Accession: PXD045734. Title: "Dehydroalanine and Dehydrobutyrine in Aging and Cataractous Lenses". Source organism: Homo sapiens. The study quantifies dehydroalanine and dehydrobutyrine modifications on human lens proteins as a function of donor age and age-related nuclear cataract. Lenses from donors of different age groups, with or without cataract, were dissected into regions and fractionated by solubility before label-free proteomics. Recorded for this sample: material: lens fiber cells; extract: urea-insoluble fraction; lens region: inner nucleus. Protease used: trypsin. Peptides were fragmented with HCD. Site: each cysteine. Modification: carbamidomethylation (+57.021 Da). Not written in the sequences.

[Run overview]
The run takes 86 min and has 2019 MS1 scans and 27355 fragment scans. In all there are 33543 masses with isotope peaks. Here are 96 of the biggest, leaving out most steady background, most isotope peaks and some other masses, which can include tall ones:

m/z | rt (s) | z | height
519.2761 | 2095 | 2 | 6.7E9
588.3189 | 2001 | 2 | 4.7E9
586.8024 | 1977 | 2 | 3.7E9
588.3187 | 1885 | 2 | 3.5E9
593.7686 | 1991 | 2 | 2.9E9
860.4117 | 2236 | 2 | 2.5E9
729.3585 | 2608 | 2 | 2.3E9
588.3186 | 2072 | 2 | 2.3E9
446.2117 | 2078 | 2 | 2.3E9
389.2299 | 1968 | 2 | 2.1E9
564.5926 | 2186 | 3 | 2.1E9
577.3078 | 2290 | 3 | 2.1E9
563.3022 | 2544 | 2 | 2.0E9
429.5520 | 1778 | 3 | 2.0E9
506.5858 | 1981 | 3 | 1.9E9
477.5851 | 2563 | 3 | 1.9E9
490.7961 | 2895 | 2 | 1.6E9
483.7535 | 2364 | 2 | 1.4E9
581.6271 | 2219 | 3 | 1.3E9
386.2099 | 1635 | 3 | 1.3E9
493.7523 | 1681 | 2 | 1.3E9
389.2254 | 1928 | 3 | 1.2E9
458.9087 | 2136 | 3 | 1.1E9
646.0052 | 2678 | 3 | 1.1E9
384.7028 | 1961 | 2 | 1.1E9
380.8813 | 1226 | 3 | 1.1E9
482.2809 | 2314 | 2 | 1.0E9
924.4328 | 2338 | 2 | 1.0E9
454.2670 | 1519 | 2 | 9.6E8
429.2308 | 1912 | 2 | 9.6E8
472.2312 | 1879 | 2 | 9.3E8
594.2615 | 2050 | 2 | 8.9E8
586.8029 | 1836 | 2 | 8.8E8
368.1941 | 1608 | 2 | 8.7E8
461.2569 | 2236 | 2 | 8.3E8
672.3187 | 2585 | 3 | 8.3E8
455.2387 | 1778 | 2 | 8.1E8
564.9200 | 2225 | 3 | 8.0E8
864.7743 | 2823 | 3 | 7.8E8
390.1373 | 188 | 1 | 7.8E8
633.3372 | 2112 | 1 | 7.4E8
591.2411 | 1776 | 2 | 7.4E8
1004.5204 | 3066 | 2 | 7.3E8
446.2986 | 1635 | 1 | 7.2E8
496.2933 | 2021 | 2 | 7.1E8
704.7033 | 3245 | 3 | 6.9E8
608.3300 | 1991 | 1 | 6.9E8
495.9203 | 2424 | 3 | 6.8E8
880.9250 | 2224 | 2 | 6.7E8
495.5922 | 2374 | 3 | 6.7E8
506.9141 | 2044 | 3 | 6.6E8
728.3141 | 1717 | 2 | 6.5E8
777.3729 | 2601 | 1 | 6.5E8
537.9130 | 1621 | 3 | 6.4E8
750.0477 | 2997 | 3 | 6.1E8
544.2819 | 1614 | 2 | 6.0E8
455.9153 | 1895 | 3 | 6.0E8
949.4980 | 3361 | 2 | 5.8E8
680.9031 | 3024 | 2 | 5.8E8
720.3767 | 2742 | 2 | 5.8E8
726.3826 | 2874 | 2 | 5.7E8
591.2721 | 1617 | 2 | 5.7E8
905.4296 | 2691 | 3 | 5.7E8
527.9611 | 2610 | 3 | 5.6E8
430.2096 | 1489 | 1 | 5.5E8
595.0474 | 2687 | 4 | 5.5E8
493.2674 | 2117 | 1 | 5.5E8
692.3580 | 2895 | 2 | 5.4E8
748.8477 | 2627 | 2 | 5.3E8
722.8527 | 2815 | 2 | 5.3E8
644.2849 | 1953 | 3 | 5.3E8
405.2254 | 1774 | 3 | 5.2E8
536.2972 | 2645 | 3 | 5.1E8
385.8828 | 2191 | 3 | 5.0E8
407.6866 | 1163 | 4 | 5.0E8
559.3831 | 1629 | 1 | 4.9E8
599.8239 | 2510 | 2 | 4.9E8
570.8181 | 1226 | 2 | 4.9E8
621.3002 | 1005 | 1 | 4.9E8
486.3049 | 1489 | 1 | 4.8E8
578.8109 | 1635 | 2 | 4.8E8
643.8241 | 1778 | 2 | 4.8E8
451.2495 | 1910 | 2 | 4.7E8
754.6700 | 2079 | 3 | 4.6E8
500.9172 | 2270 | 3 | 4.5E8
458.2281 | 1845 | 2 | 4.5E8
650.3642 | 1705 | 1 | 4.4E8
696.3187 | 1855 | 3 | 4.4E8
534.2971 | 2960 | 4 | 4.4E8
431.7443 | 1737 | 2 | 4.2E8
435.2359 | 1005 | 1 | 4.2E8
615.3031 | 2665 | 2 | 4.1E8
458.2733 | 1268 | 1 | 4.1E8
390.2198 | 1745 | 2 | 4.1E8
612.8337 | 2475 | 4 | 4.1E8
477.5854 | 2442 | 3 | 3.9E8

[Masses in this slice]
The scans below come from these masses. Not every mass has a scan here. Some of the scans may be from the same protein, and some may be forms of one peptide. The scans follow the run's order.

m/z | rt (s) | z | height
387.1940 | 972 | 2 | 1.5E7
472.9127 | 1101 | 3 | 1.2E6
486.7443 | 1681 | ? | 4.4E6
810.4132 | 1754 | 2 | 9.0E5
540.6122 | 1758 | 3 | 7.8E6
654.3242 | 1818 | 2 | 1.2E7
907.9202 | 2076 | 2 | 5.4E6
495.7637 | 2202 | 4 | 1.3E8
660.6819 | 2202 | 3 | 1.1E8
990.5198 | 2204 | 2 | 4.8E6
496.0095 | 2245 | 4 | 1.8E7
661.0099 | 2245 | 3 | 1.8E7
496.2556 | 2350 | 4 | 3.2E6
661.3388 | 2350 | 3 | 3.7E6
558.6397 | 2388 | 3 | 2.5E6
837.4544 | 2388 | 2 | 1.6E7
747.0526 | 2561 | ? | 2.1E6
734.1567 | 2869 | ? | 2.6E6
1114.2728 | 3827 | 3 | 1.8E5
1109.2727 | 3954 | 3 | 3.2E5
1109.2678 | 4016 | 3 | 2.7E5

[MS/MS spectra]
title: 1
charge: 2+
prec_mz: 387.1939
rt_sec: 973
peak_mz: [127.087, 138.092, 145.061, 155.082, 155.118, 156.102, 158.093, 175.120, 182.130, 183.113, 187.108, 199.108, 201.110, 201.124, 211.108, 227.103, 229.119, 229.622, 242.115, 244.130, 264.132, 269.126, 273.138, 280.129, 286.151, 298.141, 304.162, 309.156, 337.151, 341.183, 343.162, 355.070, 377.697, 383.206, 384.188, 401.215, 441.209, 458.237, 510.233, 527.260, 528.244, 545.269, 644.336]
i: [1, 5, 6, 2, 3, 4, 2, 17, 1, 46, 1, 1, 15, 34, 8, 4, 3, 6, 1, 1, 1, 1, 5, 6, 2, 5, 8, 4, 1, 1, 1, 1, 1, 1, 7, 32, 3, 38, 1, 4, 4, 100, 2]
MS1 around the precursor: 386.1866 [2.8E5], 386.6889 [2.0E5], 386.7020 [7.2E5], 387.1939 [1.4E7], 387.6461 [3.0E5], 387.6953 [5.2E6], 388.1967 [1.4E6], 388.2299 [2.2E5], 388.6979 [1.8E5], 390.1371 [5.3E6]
Fragment matches:
127.087	internal GP-CO
145.061	internal SG
155.082	internal GP
158.093	y1-NH3+
175.120	y1+
199.108	internal PE-CO
201.124	a2+
211.108	b2-H2O+
227.103	internal PE
229.119	b2+
229.622	y4++
242.115	internal SGP
264.132	y5-H2O++
273.138	y5++
286.151	y2-H2O+
298.141	b3-H2O+
304.162	y2+
383.206	y3-H2O+
384.188	y3-NH3+
401.215	y3+
441.209	y4-NH3+
458.237	y4+
527.260	y5-H2O+
528.244	y5-NH3+
545.269	y5+
ID: VESGPER
Estimated probability: 0.40
Lower-ranked matches: VESGEPR, probability 0.20; EVSGEPR, probability 0.15
Two adjacent residues could be the other way round.

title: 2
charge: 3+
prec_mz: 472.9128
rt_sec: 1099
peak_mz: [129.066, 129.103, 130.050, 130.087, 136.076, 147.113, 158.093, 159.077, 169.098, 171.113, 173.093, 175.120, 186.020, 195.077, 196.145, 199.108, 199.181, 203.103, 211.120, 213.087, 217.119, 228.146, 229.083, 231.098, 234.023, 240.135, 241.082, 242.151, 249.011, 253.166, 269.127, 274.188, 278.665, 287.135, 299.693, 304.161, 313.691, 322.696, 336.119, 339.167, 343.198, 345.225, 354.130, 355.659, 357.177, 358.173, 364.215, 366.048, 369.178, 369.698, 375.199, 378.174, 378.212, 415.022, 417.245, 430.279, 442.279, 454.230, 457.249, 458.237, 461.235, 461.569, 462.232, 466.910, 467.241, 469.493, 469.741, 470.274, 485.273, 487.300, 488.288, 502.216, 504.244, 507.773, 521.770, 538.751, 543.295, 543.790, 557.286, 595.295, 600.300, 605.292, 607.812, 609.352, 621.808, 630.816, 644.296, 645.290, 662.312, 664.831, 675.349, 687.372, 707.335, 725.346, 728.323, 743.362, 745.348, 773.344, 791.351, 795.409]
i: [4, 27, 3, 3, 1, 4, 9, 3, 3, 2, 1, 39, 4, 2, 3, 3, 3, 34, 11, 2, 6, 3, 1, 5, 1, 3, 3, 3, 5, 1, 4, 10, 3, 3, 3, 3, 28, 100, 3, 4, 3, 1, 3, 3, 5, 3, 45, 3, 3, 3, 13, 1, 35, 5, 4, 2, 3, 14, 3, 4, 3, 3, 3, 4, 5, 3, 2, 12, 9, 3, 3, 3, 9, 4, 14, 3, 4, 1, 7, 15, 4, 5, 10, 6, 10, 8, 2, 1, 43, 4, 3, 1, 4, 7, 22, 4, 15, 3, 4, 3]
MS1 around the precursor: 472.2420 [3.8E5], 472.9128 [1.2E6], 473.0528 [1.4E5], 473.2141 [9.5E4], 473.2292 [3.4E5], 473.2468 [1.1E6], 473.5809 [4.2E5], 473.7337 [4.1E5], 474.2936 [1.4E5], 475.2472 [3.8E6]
Fragment matches:
158.093	y1-NH3+
175.120	y1+
211.120	b2-NH3+
228.146	b2+
287.135	y2-NH3+
304.161	y2+
313.691	b5++
358.173	y3-NH3+
369.698	b6-NH3++
375.199	y3+
378.212	b6++
442.279	a4+
457.249	b8++
466.910	prec-H2O+++
467.241	prec-NH3+++
470.274	b4+
504.244	y4+
521.770	b9++
538.751	y9++
557.286	b10++
595.295	y10++
605.292	y5+
609.352	b5-NH3+
621.808	b11++
644.296	y6-H2O+
645.290	y6-NH3+
662.312	y6+
664.831	y11-NH3++
773.344	y7-H2O+
791.351	y7+
795.409	b7-NH3+
ID: ARLERQ(deam)GTEAQ(deam)R
Estimated probability: 0.99
Lower-ranked matches: n/a
Protein: Filensin (BFSP1, Q12934)

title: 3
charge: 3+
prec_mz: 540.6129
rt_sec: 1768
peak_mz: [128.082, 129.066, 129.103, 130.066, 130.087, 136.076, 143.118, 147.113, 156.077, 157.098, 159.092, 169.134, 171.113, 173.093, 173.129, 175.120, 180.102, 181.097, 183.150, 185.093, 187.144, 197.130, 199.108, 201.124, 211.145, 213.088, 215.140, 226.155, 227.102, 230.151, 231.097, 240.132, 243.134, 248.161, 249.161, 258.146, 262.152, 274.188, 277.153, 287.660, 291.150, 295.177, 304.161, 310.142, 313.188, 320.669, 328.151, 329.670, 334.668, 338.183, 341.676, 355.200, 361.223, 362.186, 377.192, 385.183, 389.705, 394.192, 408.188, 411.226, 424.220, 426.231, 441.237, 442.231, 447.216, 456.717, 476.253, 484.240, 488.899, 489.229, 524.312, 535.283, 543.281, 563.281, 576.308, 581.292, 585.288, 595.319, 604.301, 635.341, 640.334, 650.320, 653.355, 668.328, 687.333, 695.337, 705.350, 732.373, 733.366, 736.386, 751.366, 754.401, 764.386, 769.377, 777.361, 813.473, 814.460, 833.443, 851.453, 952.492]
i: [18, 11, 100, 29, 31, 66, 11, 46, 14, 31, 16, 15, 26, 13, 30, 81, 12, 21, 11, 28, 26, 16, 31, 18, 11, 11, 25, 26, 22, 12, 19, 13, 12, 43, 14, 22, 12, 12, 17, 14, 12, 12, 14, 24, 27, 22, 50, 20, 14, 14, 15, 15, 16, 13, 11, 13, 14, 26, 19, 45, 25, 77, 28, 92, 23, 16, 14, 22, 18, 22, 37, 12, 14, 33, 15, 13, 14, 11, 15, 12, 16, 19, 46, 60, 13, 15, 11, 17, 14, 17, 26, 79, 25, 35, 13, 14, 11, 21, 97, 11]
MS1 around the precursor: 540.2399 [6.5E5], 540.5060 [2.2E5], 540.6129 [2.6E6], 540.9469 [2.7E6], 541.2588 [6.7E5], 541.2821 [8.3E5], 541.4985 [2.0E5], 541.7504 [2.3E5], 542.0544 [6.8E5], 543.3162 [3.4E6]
Fragment matches:
129.103	y1-H2O+
130.087	y1-NH3+
136.076	imm Y
147.113	y1+
157.098	b3++
171.113	internal TP-CO
181.097	internal TP-H2O
185.093	b2+
199.108	internal TP
213.088	internal ET-H2O
215.140	internal EL-CO
226.155	internal PK
227.102	internal EP
230.151	y2-H2O+
231.097	internal ET
243.134	internal EL
248.161	y2+
249.161	internal LY-CO
258.146	internal KE
277.153	internal LY
295.177	b3-H2O+
310.142	internal PET-H2O
313.188	b3+
328.151	internal PET
334.668	b6++
355.200	internal PKE
411.226	y3+
424.220	b4-H2O+
426.231	y7++
441.237	internal PTEL
442.231	b4+
484.240	b9++
524.312	y4+
581.292	y10-NH3++
604.301	internal PTELY
635.341	y5-H2O+
640.334	a6+
650.320	b6-H2O+
653.355	y5+
668.328	b6+
705.350	internal PTELYT
736.386	y6-H2O+
751.366	b7-H2O+
754.401	y6+
769.377	b7+
833.443	y7-H2O+
851.453	y7+
ID: SPKEPETPTELYTK
Estimated probability: 0.99
Lower-ranked matches: n/a
Protein: Filensin (BFSP1, Q12934)

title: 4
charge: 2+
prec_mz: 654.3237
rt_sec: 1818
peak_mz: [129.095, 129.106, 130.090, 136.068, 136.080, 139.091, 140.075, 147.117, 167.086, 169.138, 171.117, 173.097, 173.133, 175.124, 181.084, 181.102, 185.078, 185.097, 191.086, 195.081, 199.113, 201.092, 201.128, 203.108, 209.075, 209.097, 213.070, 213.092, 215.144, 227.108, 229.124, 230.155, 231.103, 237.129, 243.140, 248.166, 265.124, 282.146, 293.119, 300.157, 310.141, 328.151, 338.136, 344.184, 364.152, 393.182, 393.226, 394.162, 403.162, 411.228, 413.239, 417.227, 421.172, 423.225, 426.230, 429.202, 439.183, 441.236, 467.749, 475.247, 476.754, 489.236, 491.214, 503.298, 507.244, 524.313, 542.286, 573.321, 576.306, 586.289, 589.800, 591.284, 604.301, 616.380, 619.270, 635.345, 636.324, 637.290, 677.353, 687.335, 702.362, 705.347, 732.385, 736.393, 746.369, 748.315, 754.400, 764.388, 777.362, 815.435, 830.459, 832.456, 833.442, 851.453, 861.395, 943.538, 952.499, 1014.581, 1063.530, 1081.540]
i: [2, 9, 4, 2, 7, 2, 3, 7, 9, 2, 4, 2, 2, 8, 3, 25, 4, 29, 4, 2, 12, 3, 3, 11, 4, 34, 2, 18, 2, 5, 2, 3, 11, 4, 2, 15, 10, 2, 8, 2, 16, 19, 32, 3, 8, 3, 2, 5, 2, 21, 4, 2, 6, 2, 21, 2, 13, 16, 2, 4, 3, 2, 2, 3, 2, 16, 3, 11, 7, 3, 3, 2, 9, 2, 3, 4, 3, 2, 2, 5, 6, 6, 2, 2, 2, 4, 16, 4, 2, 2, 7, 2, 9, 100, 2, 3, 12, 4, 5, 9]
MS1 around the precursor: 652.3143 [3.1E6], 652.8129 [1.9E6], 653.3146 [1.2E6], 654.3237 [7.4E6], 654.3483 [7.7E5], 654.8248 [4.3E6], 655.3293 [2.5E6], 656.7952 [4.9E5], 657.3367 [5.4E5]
Against scan 3, the neutral mass is about 312.18 Da lighter. The peaks in common include scan 3's y3+, y4+, y6+, y7+ and y7++.
Fragment matches:
282.146	internal TPT-H2O
300.157	internal TPT
328.151	a3+
338.136	b3-H2O+
344.184	internal TEL
411.228	y3+
417.227	y7-H2O++
426.230	y7++
429.202	internal ETPT
439.183	b4-H2O+
441.236	internal PTEL
467.749	y8-H2O++
476.754	y8++
507.244	internal TELY
524.313	y4+
589.800	y10++
604.301	internal PTELY
635.345	y5-H2O+
636.324	y5-NH3+
637.290	b6-H2O+
705.347	internal PTELYT
736.393	y6-H2O+
754.400	y6+
833.442	y7-H2O+
851.453	y7+
952.499	y8+
1063.530	y9-H2O+
1081.540	y9+
ID: EPETPTELYTK
Estimated probability: 0.99
Lower-ranked matches: n/a
Protein: Filensin (BFSP1, Q12934)

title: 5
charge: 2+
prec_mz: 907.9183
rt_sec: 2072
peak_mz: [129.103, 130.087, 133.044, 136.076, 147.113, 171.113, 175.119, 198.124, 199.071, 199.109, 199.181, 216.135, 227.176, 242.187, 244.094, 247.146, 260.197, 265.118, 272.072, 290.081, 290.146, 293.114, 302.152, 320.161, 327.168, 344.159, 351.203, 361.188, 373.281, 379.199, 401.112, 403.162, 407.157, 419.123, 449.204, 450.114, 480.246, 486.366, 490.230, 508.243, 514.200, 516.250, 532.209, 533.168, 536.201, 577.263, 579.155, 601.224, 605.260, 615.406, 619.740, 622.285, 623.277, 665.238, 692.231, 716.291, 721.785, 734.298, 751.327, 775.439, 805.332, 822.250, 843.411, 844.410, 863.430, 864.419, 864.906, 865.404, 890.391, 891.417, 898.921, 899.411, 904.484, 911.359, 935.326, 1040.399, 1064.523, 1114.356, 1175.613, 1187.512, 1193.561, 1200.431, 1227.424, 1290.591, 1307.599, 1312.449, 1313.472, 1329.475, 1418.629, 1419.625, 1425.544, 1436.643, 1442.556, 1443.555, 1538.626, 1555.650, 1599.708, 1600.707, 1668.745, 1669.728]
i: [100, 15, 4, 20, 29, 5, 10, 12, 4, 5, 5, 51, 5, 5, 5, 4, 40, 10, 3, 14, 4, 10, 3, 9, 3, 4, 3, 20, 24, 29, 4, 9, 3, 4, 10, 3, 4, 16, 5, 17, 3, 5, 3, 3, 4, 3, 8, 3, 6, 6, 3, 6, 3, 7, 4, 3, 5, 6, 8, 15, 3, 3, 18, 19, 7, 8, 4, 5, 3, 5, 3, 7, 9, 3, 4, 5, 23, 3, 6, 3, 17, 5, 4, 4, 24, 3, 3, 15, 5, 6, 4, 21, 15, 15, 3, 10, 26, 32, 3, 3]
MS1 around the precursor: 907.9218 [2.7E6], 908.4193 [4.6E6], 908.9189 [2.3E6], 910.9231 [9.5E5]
Fragment matches:
129.103	y1-H2O+
130.087	y1-NH3+
133.044	imm C(cam)
136.076	imm Y
147.113	y1+
198.124	b2-H2O+
199.109	b2-NH3+
199.181	internal LL-CO
216.135	b2+
227.176	internal LL
242.187	y2-H2O+
244.094	internal EN
260.197	y2+
265.118	internal YE-CO
272.072	internal EC-H2O
290.081	internal EC
293.114	internal YE
351.203	a3+
361.188	b3-H2O+
373.281	y3+
379.199	b3+
401.112	internal ECE-H2O
407.157	internal YEN
419.123	internal ECE
450.114	internal CEC
480.246	a4+
486.366	y4+
490.230	b4-H2O+
508.243	b4+
516.250	internal CQ(deam)LL
532.209	internal ECQ(deam)L
533.168	internal ENEC
536.201	internal YENE
579.155	internal ECEC
605.260	b5-NH3+
615.406	y5+
622.285	b5+
665.238	b10++
721.785	b11++
734.298	b6-NH3+
751.327	b6+
775.439	y6+
898.921	prec-H2O++
899.411	prec-NH3++
904.484	y7+
911.359	b7+
1040.399	b8+
1064.523	y8+
1193.561	y9+
1200.431	b9+
1307.599	y10+
1312.449	b10-NH3+
1329.475	b10+
1418.629	y11-H2O+
1419.625	y11-NH3+
1425.544	b11-NH3+
1436.643	y11+
1442.556	b11+
1443.555	b11+ M+1
1538.626	b12-NH3+
1555.650	b12+
1599.708	y12+
1600.707	y12+ M+1
ID: SKYENECECQ(deam)LLLK
Estimated probability: 0.99
Lower-ranked matches: n/a
Protein: Filensin (BFSP1, Q12934)

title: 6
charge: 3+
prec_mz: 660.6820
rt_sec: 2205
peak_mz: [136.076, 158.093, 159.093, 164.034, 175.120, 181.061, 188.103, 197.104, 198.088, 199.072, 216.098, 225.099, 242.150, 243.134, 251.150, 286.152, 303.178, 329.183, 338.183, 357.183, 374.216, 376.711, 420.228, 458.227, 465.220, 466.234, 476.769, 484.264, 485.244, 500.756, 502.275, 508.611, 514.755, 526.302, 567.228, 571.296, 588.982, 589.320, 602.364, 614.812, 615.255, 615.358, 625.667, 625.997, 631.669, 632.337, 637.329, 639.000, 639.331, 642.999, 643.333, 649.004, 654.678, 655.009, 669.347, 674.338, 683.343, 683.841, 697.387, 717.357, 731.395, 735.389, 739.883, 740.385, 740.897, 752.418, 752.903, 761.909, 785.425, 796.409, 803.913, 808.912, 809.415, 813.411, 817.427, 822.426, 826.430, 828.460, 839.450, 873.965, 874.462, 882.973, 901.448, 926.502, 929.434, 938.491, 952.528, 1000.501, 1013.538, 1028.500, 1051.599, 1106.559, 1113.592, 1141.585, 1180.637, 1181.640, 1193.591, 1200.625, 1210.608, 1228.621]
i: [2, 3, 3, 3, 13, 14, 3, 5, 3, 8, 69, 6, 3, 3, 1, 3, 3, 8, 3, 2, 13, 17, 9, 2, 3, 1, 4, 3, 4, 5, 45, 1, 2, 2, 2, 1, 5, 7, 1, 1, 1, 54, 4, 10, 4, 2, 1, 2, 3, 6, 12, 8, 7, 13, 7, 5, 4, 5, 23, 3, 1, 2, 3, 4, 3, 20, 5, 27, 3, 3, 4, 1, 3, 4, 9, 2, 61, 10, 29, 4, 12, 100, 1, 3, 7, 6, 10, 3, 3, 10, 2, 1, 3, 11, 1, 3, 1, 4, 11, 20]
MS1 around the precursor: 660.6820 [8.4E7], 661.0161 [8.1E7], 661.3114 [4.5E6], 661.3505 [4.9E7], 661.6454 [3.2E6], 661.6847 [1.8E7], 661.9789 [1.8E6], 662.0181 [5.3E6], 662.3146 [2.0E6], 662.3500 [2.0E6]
Fragment matches:
158.093	y1-NH3+
175.120	y1+
188.103	a2+
197.104	internal SH-CO
198.088	b2-H2O+
199.072	b2-NH3+
216.098	b2+
225.099	internal SH
242.150	internal QL
243.134	internal LE
251.150	internal HL
286.152	y2-NH3+
303.178	y2+
329.183	b3+
338.183	internal LSH
374.216	y3+
376.711	y6++
420.228	y7++
458.227	b4+
465.220	b8++
476.769	y8++
484.264	y4-H2O+
485.244	y4-NH3+
502.275	y4+
514.755	b9++
526.302	y9++
571.296	b10++
588.982	y15+++
589.320	y15+++ M+1
614.812	b11++
615.358	y5+
631.669	y16+++
654.678	prec-H2O+++
655.009	prec-NH3+++
674.338	b12-H2O++
683.343	b12++
683.841	b12++ M+1
697.387	y12++
735.389	y6-NH3+
739.883	b13++
740.385	b13++ M+1
752.418	y6+
752.903	y13-H2O++
761.909	y13++
803.913	b14++
817.427	y14-H2O++
822.426	y7-NH3+
826.430	y14++
839.450	y7+
873.965	y15-H2O++
874.462	y15-NH3++
882.973	y15++
929.434	b8+
938.491	y16-NH3++
952.528	y8+
1000.501	a9+
1028.500	b9+
1051.599	y9+
1113.592	a10+
1141.585	b10+
1180.637	y10+
1200.625	a11+
1210.608	b11-H2O+
1228.621	b11+
ID: SQLEEGREVLSHLQAQR
Estimated probability: 0.99
Lower-ranked matches: n/a
Protein: Filensin (BFSP1, Q12934)

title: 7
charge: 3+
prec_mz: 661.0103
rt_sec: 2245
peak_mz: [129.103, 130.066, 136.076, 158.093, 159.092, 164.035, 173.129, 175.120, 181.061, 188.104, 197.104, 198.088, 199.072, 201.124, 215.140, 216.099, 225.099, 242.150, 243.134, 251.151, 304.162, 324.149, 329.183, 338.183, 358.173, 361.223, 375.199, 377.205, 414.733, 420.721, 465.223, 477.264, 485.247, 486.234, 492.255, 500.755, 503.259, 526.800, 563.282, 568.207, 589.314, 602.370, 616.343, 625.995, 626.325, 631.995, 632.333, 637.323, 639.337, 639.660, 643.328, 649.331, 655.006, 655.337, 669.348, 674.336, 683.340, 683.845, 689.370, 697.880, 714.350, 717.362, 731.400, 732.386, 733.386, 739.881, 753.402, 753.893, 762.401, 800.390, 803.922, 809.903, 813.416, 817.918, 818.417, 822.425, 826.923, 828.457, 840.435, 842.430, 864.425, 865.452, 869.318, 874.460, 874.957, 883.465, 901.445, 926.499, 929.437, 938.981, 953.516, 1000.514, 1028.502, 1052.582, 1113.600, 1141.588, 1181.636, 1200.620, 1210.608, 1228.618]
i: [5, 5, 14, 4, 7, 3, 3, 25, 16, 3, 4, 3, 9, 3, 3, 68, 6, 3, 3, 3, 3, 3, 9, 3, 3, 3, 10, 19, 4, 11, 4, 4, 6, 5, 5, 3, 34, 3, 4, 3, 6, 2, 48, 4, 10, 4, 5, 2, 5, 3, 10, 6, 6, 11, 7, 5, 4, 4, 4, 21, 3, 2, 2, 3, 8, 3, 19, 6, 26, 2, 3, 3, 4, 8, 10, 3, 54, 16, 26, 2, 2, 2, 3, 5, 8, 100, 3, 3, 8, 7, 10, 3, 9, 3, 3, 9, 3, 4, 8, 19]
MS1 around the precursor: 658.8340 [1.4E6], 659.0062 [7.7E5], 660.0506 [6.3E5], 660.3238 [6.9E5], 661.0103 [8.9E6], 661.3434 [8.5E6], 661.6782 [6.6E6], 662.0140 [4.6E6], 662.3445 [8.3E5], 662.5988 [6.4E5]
Compared with scan 6, this peptide measures about 0.98 Da heavier. Shared peaks include that scan's b8++, b9+, b10+, b11+, b12++, b13++, b14++ and y1+. Shifted by that mass: scan 6's y2+ to 304.162, y3+ to 375.199, y4+ to 503.259, y5+ to 616.343, y6+ to 753.402.
Fragment matches:
158.093	y1-NH3+
173.129	internal LS-CO
175.120	y1+
188.104	y3++
197.104	internal SH-CO
198.088	b2-H2O+
199.072	b2-NH3+
201.124	internal LS
215.140	internal LE-CO
216.099	b2+
225.099	internal SH
242.150	internal QL
243.134	internal LE
251.151	internal HL
304.162	y2+
329.183	b3+
338.183	internal LSH
358.173	y3-NH3+
375.199	y3+
377.205	y6++
420.721	y7++
465.223	b8++
477.264	y8++
485.247	y4-H2O+
486.234	y4-NH3+
503.259	y4+
526.800	y9++
589.314	y15+++
616.343	y5+
631.995	y16+++
632.333	y16+++ M+1
655.006	prec-H2O+++
655.337	prec-NH3+++
674.336	b12-H2O++
683.340	b12++
683.845	b12++ M+1
689.370	y12-NH3++
697.880	y12++
739.881	b13++
753.402	y6+
753.893	y13-NH3++
762.401	y13++
800.390	b7+
803.922	b14++
817.918	y14-H2O++
818.417	y14-NH3++
822.425	y7-H2O+
826.923	y14++
840.435	y7+
874.460	y15-H2O++
874.957	y15-NH3++
883.465	y15++
901.445	a8+
929.437	b8+
938.981	y16-NH3++
953.516	y8+
1000.514	a9+
1028.502	b9+
1052.582	y9+
1141.588	b10+
1181.636	y10+
1200.620	a11+
1210.608	b11-H2O+
1228.618	b11+
ID: SQLEEGREVLSHLQAQ(deam)R
Estimated probability: 0.99
Lower-ranked matches: n/a
Protein: Filensin (BFSP1, Q12934)

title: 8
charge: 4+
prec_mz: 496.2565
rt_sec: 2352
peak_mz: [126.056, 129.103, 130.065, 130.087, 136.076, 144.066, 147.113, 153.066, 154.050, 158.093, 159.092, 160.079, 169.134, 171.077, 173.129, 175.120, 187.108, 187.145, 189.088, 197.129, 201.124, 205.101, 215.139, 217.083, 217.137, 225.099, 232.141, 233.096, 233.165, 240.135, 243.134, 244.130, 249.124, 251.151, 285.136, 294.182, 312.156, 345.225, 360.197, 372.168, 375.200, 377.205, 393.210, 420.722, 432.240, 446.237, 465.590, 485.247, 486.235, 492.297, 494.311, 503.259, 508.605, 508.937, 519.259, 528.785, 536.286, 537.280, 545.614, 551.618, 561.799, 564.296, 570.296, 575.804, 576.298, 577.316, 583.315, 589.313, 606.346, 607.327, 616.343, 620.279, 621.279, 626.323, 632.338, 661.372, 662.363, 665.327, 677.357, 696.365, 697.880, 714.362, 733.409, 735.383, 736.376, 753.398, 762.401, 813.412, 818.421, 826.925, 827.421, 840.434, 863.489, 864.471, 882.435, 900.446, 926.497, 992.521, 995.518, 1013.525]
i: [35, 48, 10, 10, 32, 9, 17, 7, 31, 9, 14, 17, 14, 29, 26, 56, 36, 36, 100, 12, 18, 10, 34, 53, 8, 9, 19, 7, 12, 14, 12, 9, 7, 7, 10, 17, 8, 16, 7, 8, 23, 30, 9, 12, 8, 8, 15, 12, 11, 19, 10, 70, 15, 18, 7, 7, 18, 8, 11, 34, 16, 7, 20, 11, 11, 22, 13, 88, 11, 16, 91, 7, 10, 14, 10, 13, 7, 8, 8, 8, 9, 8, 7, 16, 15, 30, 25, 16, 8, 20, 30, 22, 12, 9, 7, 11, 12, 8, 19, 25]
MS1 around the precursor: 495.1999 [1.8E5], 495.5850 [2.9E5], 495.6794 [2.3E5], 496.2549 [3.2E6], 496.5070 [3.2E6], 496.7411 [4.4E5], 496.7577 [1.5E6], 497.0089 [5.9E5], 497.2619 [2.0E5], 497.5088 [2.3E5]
Compared with scan 7, this peptide measures about 0.99 Da heavier. Shared peaks include that scan's y6+, y6++, y7+, y7++, y12++, y13++, y14++ and y15+++. Moved by the same mass: scan 7's b2+ to 217.083.
Fragment matches:
158.093	y1-NH3+
173.129	internal LS-CO
175.120	y1+
189.088	a2+
201.124	internal LS
215.139	internal Q(deam)L-CO
217.083	b2+
225.099	internal SH
243.134	internal Q(deam)L
251.151	internal HL
312.156	b3-H2O+
375.200	y3+
377.205	y6++
420.722	y7++
465.590	y12+++
485.247	y4-H2O+
486.235	y4-NH3+
503.259	y4+
508.605	y13+++
508.937	y13+++ M+1
551.618	y14+++
589.313	y15+++
616.343	y5+
697.880	y12++
736.376	y6-NH3+
753.398	y6+
762.401	y13++
826.925	y14++
827.421	y14++ M+1
840.434	y7+
ID: SQ(deam)LEEGREVLSHLQAQ(deam)R
Estimated probability: 0.95
Lower-ranked matches: n/a
Protein: Filensin (BFSP1, Q12934)

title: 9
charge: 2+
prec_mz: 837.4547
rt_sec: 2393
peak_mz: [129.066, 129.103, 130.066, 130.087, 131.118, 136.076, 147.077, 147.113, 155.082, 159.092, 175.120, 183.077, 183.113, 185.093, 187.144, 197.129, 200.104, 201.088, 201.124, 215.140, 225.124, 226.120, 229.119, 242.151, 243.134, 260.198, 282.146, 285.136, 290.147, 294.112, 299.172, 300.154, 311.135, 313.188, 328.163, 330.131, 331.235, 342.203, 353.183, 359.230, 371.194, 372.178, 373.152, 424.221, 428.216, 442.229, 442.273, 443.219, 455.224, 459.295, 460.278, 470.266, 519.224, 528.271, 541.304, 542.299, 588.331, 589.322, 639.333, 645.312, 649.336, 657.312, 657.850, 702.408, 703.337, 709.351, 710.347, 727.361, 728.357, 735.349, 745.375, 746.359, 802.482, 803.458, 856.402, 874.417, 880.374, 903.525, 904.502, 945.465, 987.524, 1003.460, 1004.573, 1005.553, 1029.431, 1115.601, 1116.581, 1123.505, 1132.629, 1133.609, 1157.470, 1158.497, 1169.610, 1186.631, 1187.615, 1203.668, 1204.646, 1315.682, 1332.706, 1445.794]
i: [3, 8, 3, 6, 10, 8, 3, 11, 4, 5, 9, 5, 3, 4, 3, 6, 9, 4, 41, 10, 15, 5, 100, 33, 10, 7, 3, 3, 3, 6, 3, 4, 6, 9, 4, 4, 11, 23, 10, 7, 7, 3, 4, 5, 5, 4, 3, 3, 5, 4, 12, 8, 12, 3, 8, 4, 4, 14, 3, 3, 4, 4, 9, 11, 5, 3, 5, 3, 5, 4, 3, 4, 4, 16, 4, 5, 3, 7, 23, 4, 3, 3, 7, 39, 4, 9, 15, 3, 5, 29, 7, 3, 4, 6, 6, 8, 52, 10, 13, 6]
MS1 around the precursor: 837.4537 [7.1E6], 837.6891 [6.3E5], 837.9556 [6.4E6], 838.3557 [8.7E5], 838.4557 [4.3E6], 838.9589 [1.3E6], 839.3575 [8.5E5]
Fragment matches:
129.103	y1-H2O+
130.087	y1-NH3+
147.113	y1+
187.144	internal TL-CO
197.129	internal TL-H2O
200.104	internal QA
201.088	internal Q(deam)A
201.124	a2+
215.140	internal TL
225.124	internal EL-H2O
229.119	b2+
242.151	internal LQ
243.134	internal EL
260.198	y2+
313.188	internal LQA
328.163	internal QAQ
330.131	internal EQ(deam)A
331.235	y3+
342.203	b3+
353.183	internal ELQ-H2O
371.194	internal ELQ
372.178	internal LEQ(deam)
442.229	internal ELQA
443.219	internal LEQ(deam)A
460.278	y4+
470.266	b4+
541.304	b5+
589.322	y5+
657.850	y12-H2O++
702.408	y6+
803.458	y7+
904.502	y8+
1005.553	y9+
1115.601	y10-H2O+
1116.581	y10-NH3+
1133.609	y10+
1186.631	y11-H2O+
1187.615	y11-NH3+
1204.646	y11+
1315.682	y12-NH3+
1332.706	y12+
1445.794	y13+
ID: VELQAQTTTLEQ(deam)AIK
Estimated probability: 0.99
Lower-ranked matches: n/a
Protein: Filensin (BFSP1, Q12934)

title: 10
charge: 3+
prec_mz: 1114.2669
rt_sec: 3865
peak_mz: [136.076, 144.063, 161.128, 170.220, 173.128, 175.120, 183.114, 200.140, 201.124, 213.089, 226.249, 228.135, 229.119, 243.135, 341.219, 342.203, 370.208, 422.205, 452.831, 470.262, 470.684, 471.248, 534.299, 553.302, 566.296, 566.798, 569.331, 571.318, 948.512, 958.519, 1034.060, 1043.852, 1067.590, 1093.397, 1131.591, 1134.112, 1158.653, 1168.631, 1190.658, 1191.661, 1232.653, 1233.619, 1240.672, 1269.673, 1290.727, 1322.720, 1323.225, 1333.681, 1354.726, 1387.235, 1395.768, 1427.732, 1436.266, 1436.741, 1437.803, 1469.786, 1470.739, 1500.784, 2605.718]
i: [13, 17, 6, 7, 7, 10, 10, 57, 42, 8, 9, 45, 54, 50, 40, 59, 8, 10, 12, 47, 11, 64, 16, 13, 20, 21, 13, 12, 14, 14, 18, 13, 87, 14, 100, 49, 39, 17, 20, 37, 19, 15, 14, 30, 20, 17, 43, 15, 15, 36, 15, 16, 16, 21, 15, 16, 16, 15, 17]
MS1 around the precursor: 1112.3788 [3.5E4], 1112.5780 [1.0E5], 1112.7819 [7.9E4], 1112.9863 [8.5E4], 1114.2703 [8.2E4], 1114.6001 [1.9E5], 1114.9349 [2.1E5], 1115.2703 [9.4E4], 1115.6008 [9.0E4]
Fragment matches:
136.076	imm Y
175.120	y1+
200.140	a2+
228.135	b2+
341.219	b3+
342.203	internal LEV
470.262	b4+
534.299	y11-CH4SO++
566.296	y11++
566.798	y11++ M+1
569.331	b5+
1034.060	y19++
1067.590	y11-CH4SO+
1131.591	y11+
1134.112	y21++
1158.653	y22-CH4SO++
1168.631	y12-CH4SO+
1190.658	y22++
1322.720	y24++
1323.225	y24++ M+1
1333.681	y13+
1436.266	y26++
1470.739	y14+
1500.784	y27++
ID: NLLEVQTYISILQQ(deam)IIHTTPPASIVTSGM(ox)R
Estimated probability: 0.35
Lower-ranked matches: NLLEVQTYISILQ(deam)QIIHTTPPASIVTSGM(ox)R, probability 0.35; NLLEVQTYISILQ(deam)QIIHTTP(ox)PASIVTSGMR, probability 0.10; NLLEVQTYISILQ(deam)QIIHTTPP(ox)ASIVTSGMR, probability 0.10
Same sequence; the site is what is uncertain.
Protein: Filensin (BFSP1, Q12934)

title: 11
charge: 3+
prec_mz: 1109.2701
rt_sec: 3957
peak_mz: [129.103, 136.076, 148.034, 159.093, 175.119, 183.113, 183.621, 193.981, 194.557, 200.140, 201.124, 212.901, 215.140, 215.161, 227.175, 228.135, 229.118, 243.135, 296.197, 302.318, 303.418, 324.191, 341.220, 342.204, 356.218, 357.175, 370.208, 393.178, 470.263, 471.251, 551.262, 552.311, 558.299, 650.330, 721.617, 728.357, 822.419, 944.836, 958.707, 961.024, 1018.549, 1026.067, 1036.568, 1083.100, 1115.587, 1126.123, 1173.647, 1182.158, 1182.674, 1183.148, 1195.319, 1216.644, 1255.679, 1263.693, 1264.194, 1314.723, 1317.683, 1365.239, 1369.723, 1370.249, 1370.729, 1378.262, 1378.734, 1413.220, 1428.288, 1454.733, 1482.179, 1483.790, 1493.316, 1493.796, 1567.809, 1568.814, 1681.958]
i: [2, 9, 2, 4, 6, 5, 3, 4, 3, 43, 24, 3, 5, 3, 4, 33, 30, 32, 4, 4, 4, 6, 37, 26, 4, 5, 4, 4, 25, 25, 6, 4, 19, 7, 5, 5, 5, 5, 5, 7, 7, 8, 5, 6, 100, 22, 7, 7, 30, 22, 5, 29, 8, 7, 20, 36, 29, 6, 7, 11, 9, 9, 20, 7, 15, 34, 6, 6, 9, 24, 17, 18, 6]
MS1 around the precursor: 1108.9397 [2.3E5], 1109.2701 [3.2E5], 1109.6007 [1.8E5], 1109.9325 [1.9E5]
Fragment matches:
136.076	imm Y
175.119	y1+
183.113	internal IS-H2O
200.140	a2+
201.124	internal IS
215.140	internal LE-CO
227.175	internal LL
228.135	b2+
229.118	internal EV
243.135	internal LE
324.191	b3-NH3+
341.220	b3+
342.204	internal LEV
356.218	internal LLE
357.175	internal EVQ
393.178	internal QTY
470.263	b4+
551.262	y5+
552.311	b5-NH3+
558.299	y11++
650.330	y6+
1018.549	y10+
1026.067	y19++
1115.587	y11+
1126.123	y21++
1173.647	y22-H2O++
1182.674	y22++
1216.644	y12+
1255.679	y23-NH3++
1264.194	y23++
1314.723	y24++
1317.683	y13+
1369.723	y25-H2O++
1370.249	y25-NH3++
1370.729	b12-NH3+
1378.734	y25++
1428.288	y26++
1454.733	y14+
1483.790	y27-H2O++
1567.809	y15+
1568.814	y15+ M+1
ID: NLLEVQTYISILQ(deam)QIIHTTPPASIVTSGMR as its M+1 isotope
Estimated probability: 0.90
Lower-ranked matches: n/a
Protein: Filensin (BFSP1, Q12934)

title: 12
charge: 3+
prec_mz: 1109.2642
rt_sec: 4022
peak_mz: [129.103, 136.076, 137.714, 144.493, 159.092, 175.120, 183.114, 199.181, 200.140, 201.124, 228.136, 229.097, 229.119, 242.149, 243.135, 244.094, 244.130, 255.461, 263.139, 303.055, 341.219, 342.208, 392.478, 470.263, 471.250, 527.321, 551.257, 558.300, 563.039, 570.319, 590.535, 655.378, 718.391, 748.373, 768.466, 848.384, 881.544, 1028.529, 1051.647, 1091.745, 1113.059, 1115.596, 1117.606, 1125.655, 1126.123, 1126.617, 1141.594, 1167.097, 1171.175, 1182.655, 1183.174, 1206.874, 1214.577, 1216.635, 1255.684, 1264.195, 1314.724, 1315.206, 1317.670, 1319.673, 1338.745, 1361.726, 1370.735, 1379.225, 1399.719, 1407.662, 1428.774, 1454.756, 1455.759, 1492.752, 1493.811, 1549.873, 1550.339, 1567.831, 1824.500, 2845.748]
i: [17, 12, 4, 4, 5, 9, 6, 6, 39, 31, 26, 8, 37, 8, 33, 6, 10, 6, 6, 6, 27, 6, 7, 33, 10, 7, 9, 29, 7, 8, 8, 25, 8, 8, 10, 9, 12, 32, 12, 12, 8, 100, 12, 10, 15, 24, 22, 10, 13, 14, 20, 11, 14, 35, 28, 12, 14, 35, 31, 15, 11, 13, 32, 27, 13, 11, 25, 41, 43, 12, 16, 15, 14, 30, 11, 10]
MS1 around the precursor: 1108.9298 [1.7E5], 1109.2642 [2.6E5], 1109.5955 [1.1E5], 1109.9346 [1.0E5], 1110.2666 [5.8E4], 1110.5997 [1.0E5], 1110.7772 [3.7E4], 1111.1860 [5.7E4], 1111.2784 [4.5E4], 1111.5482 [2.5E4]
Fragment matches:
136.076	imm Y
175.120	y1+
183.114	internal IS-H2O
200.140	a2+
201.124	internal IS
228.136	b2+
229.119	internal EV
243.135	internal LE
341.219	b3+
470.263	b4+
471.250	internal LEVQ(deam)
551.257	y5+
558.300	y11++
1115.596	y11+
1117.606	y21-NH3++
1126.123	y21++
1126.617	y21++ M+1
1182.655	y22++
1216.635	y12+
1255.684	y23-NH3++
1264.195	y23++
1314.724	y24++
1317.670	y13+
1338.745	b24++
1370.735	b12-H2O+
1379.225	y25++
1428.774	y26++
1454.756	y14+
1455.759	y14+ M+1
1567.831	y15+
ID: NLLEVQ(deam)TYISILQ(deam)QIIHTTPPASIVTSGMR
Estimated probability: 0.50
Lower-ranked matches: NLLEVQ(deam)TYISILQQ(deam)IIHTTPPASIVTSGMR, probability 0.40
Same sequence; the site is what is uncertain.
Protein: Filensin (BFSP1, Q12934)

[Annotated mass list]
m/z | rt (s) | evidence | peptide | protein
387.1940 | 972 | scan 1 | VESGPER (only a guess) | -
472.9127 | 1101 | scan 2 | ARLERQ(deam)GTEAQ(deam)R | BFSP1
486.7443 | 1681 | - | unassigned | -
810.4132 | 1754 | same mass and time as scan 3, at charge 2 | SPKEPETPTELYTK | BFSP1
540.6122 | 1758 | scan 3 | SPKEPETPTELYTK | BFSP1
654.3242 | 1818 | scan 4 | EPETPTELYTK | BFSP1
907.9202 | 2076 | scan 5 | SKYENECECQ(deam)LLLK | BFSP1
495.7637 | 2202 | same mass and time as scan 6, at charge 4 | SQLEEGREVLSHLQAQR | BFSP1
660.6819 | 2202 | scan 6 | SQLEEGREVLSHLQAQR | BFSP1
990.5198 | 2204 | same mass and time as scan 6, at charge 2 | SQLEEGREVLSHLQAQR | BFSP1
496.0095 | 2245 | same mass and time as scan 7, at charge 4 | SQLEEGREVLSHLQAQ(deam)R | BFSP1
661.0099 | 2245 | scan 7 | SQLEEGREVLSHLQAQ(deam)R | BFSP1
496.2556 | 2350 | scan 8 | SQ(deam)LEEGREVLSHLQAQ(deam)R | BFSP1
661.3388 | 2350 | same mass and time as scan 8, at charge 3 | SQ(deam)LEEGREVLSHLQAQ(deam)R | BFSP1
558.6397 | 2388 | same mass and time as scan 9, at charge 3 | VELQAQTTTLEQ(deam)AIK | BFSP1
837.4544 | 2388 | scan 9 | VELQAQTTTLEQ(deam)AIK | BFSP1
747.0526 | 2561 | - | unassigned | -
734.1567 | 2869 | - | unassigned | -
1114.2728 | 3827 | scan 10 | NLLEVQTYISILQQ(deam)IIHTTPPASIVTSGM(ox)R (site uncertain) | BFSP1
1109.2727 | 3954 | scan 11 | NLLEVQTYISILQ(deam)QIIHTTPPASIVTSGMR as its M+1 isotope | BFSP1
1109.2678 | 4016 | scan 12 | NLLEVQ(deam)TYISILQ(deam)QIIHTTPPASIVTSGMR (site uncertain) | BFSP1

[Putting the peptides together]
- Scans 2, 3, 4, 5, 6, 7, 8, 9, 10, 11 and 12: 7 peptides of Filensin (BFSP1, Q12934). These scans cover residues 107-118, 125-138, 179-208, 223-254 and 454-467 of its 665 residues.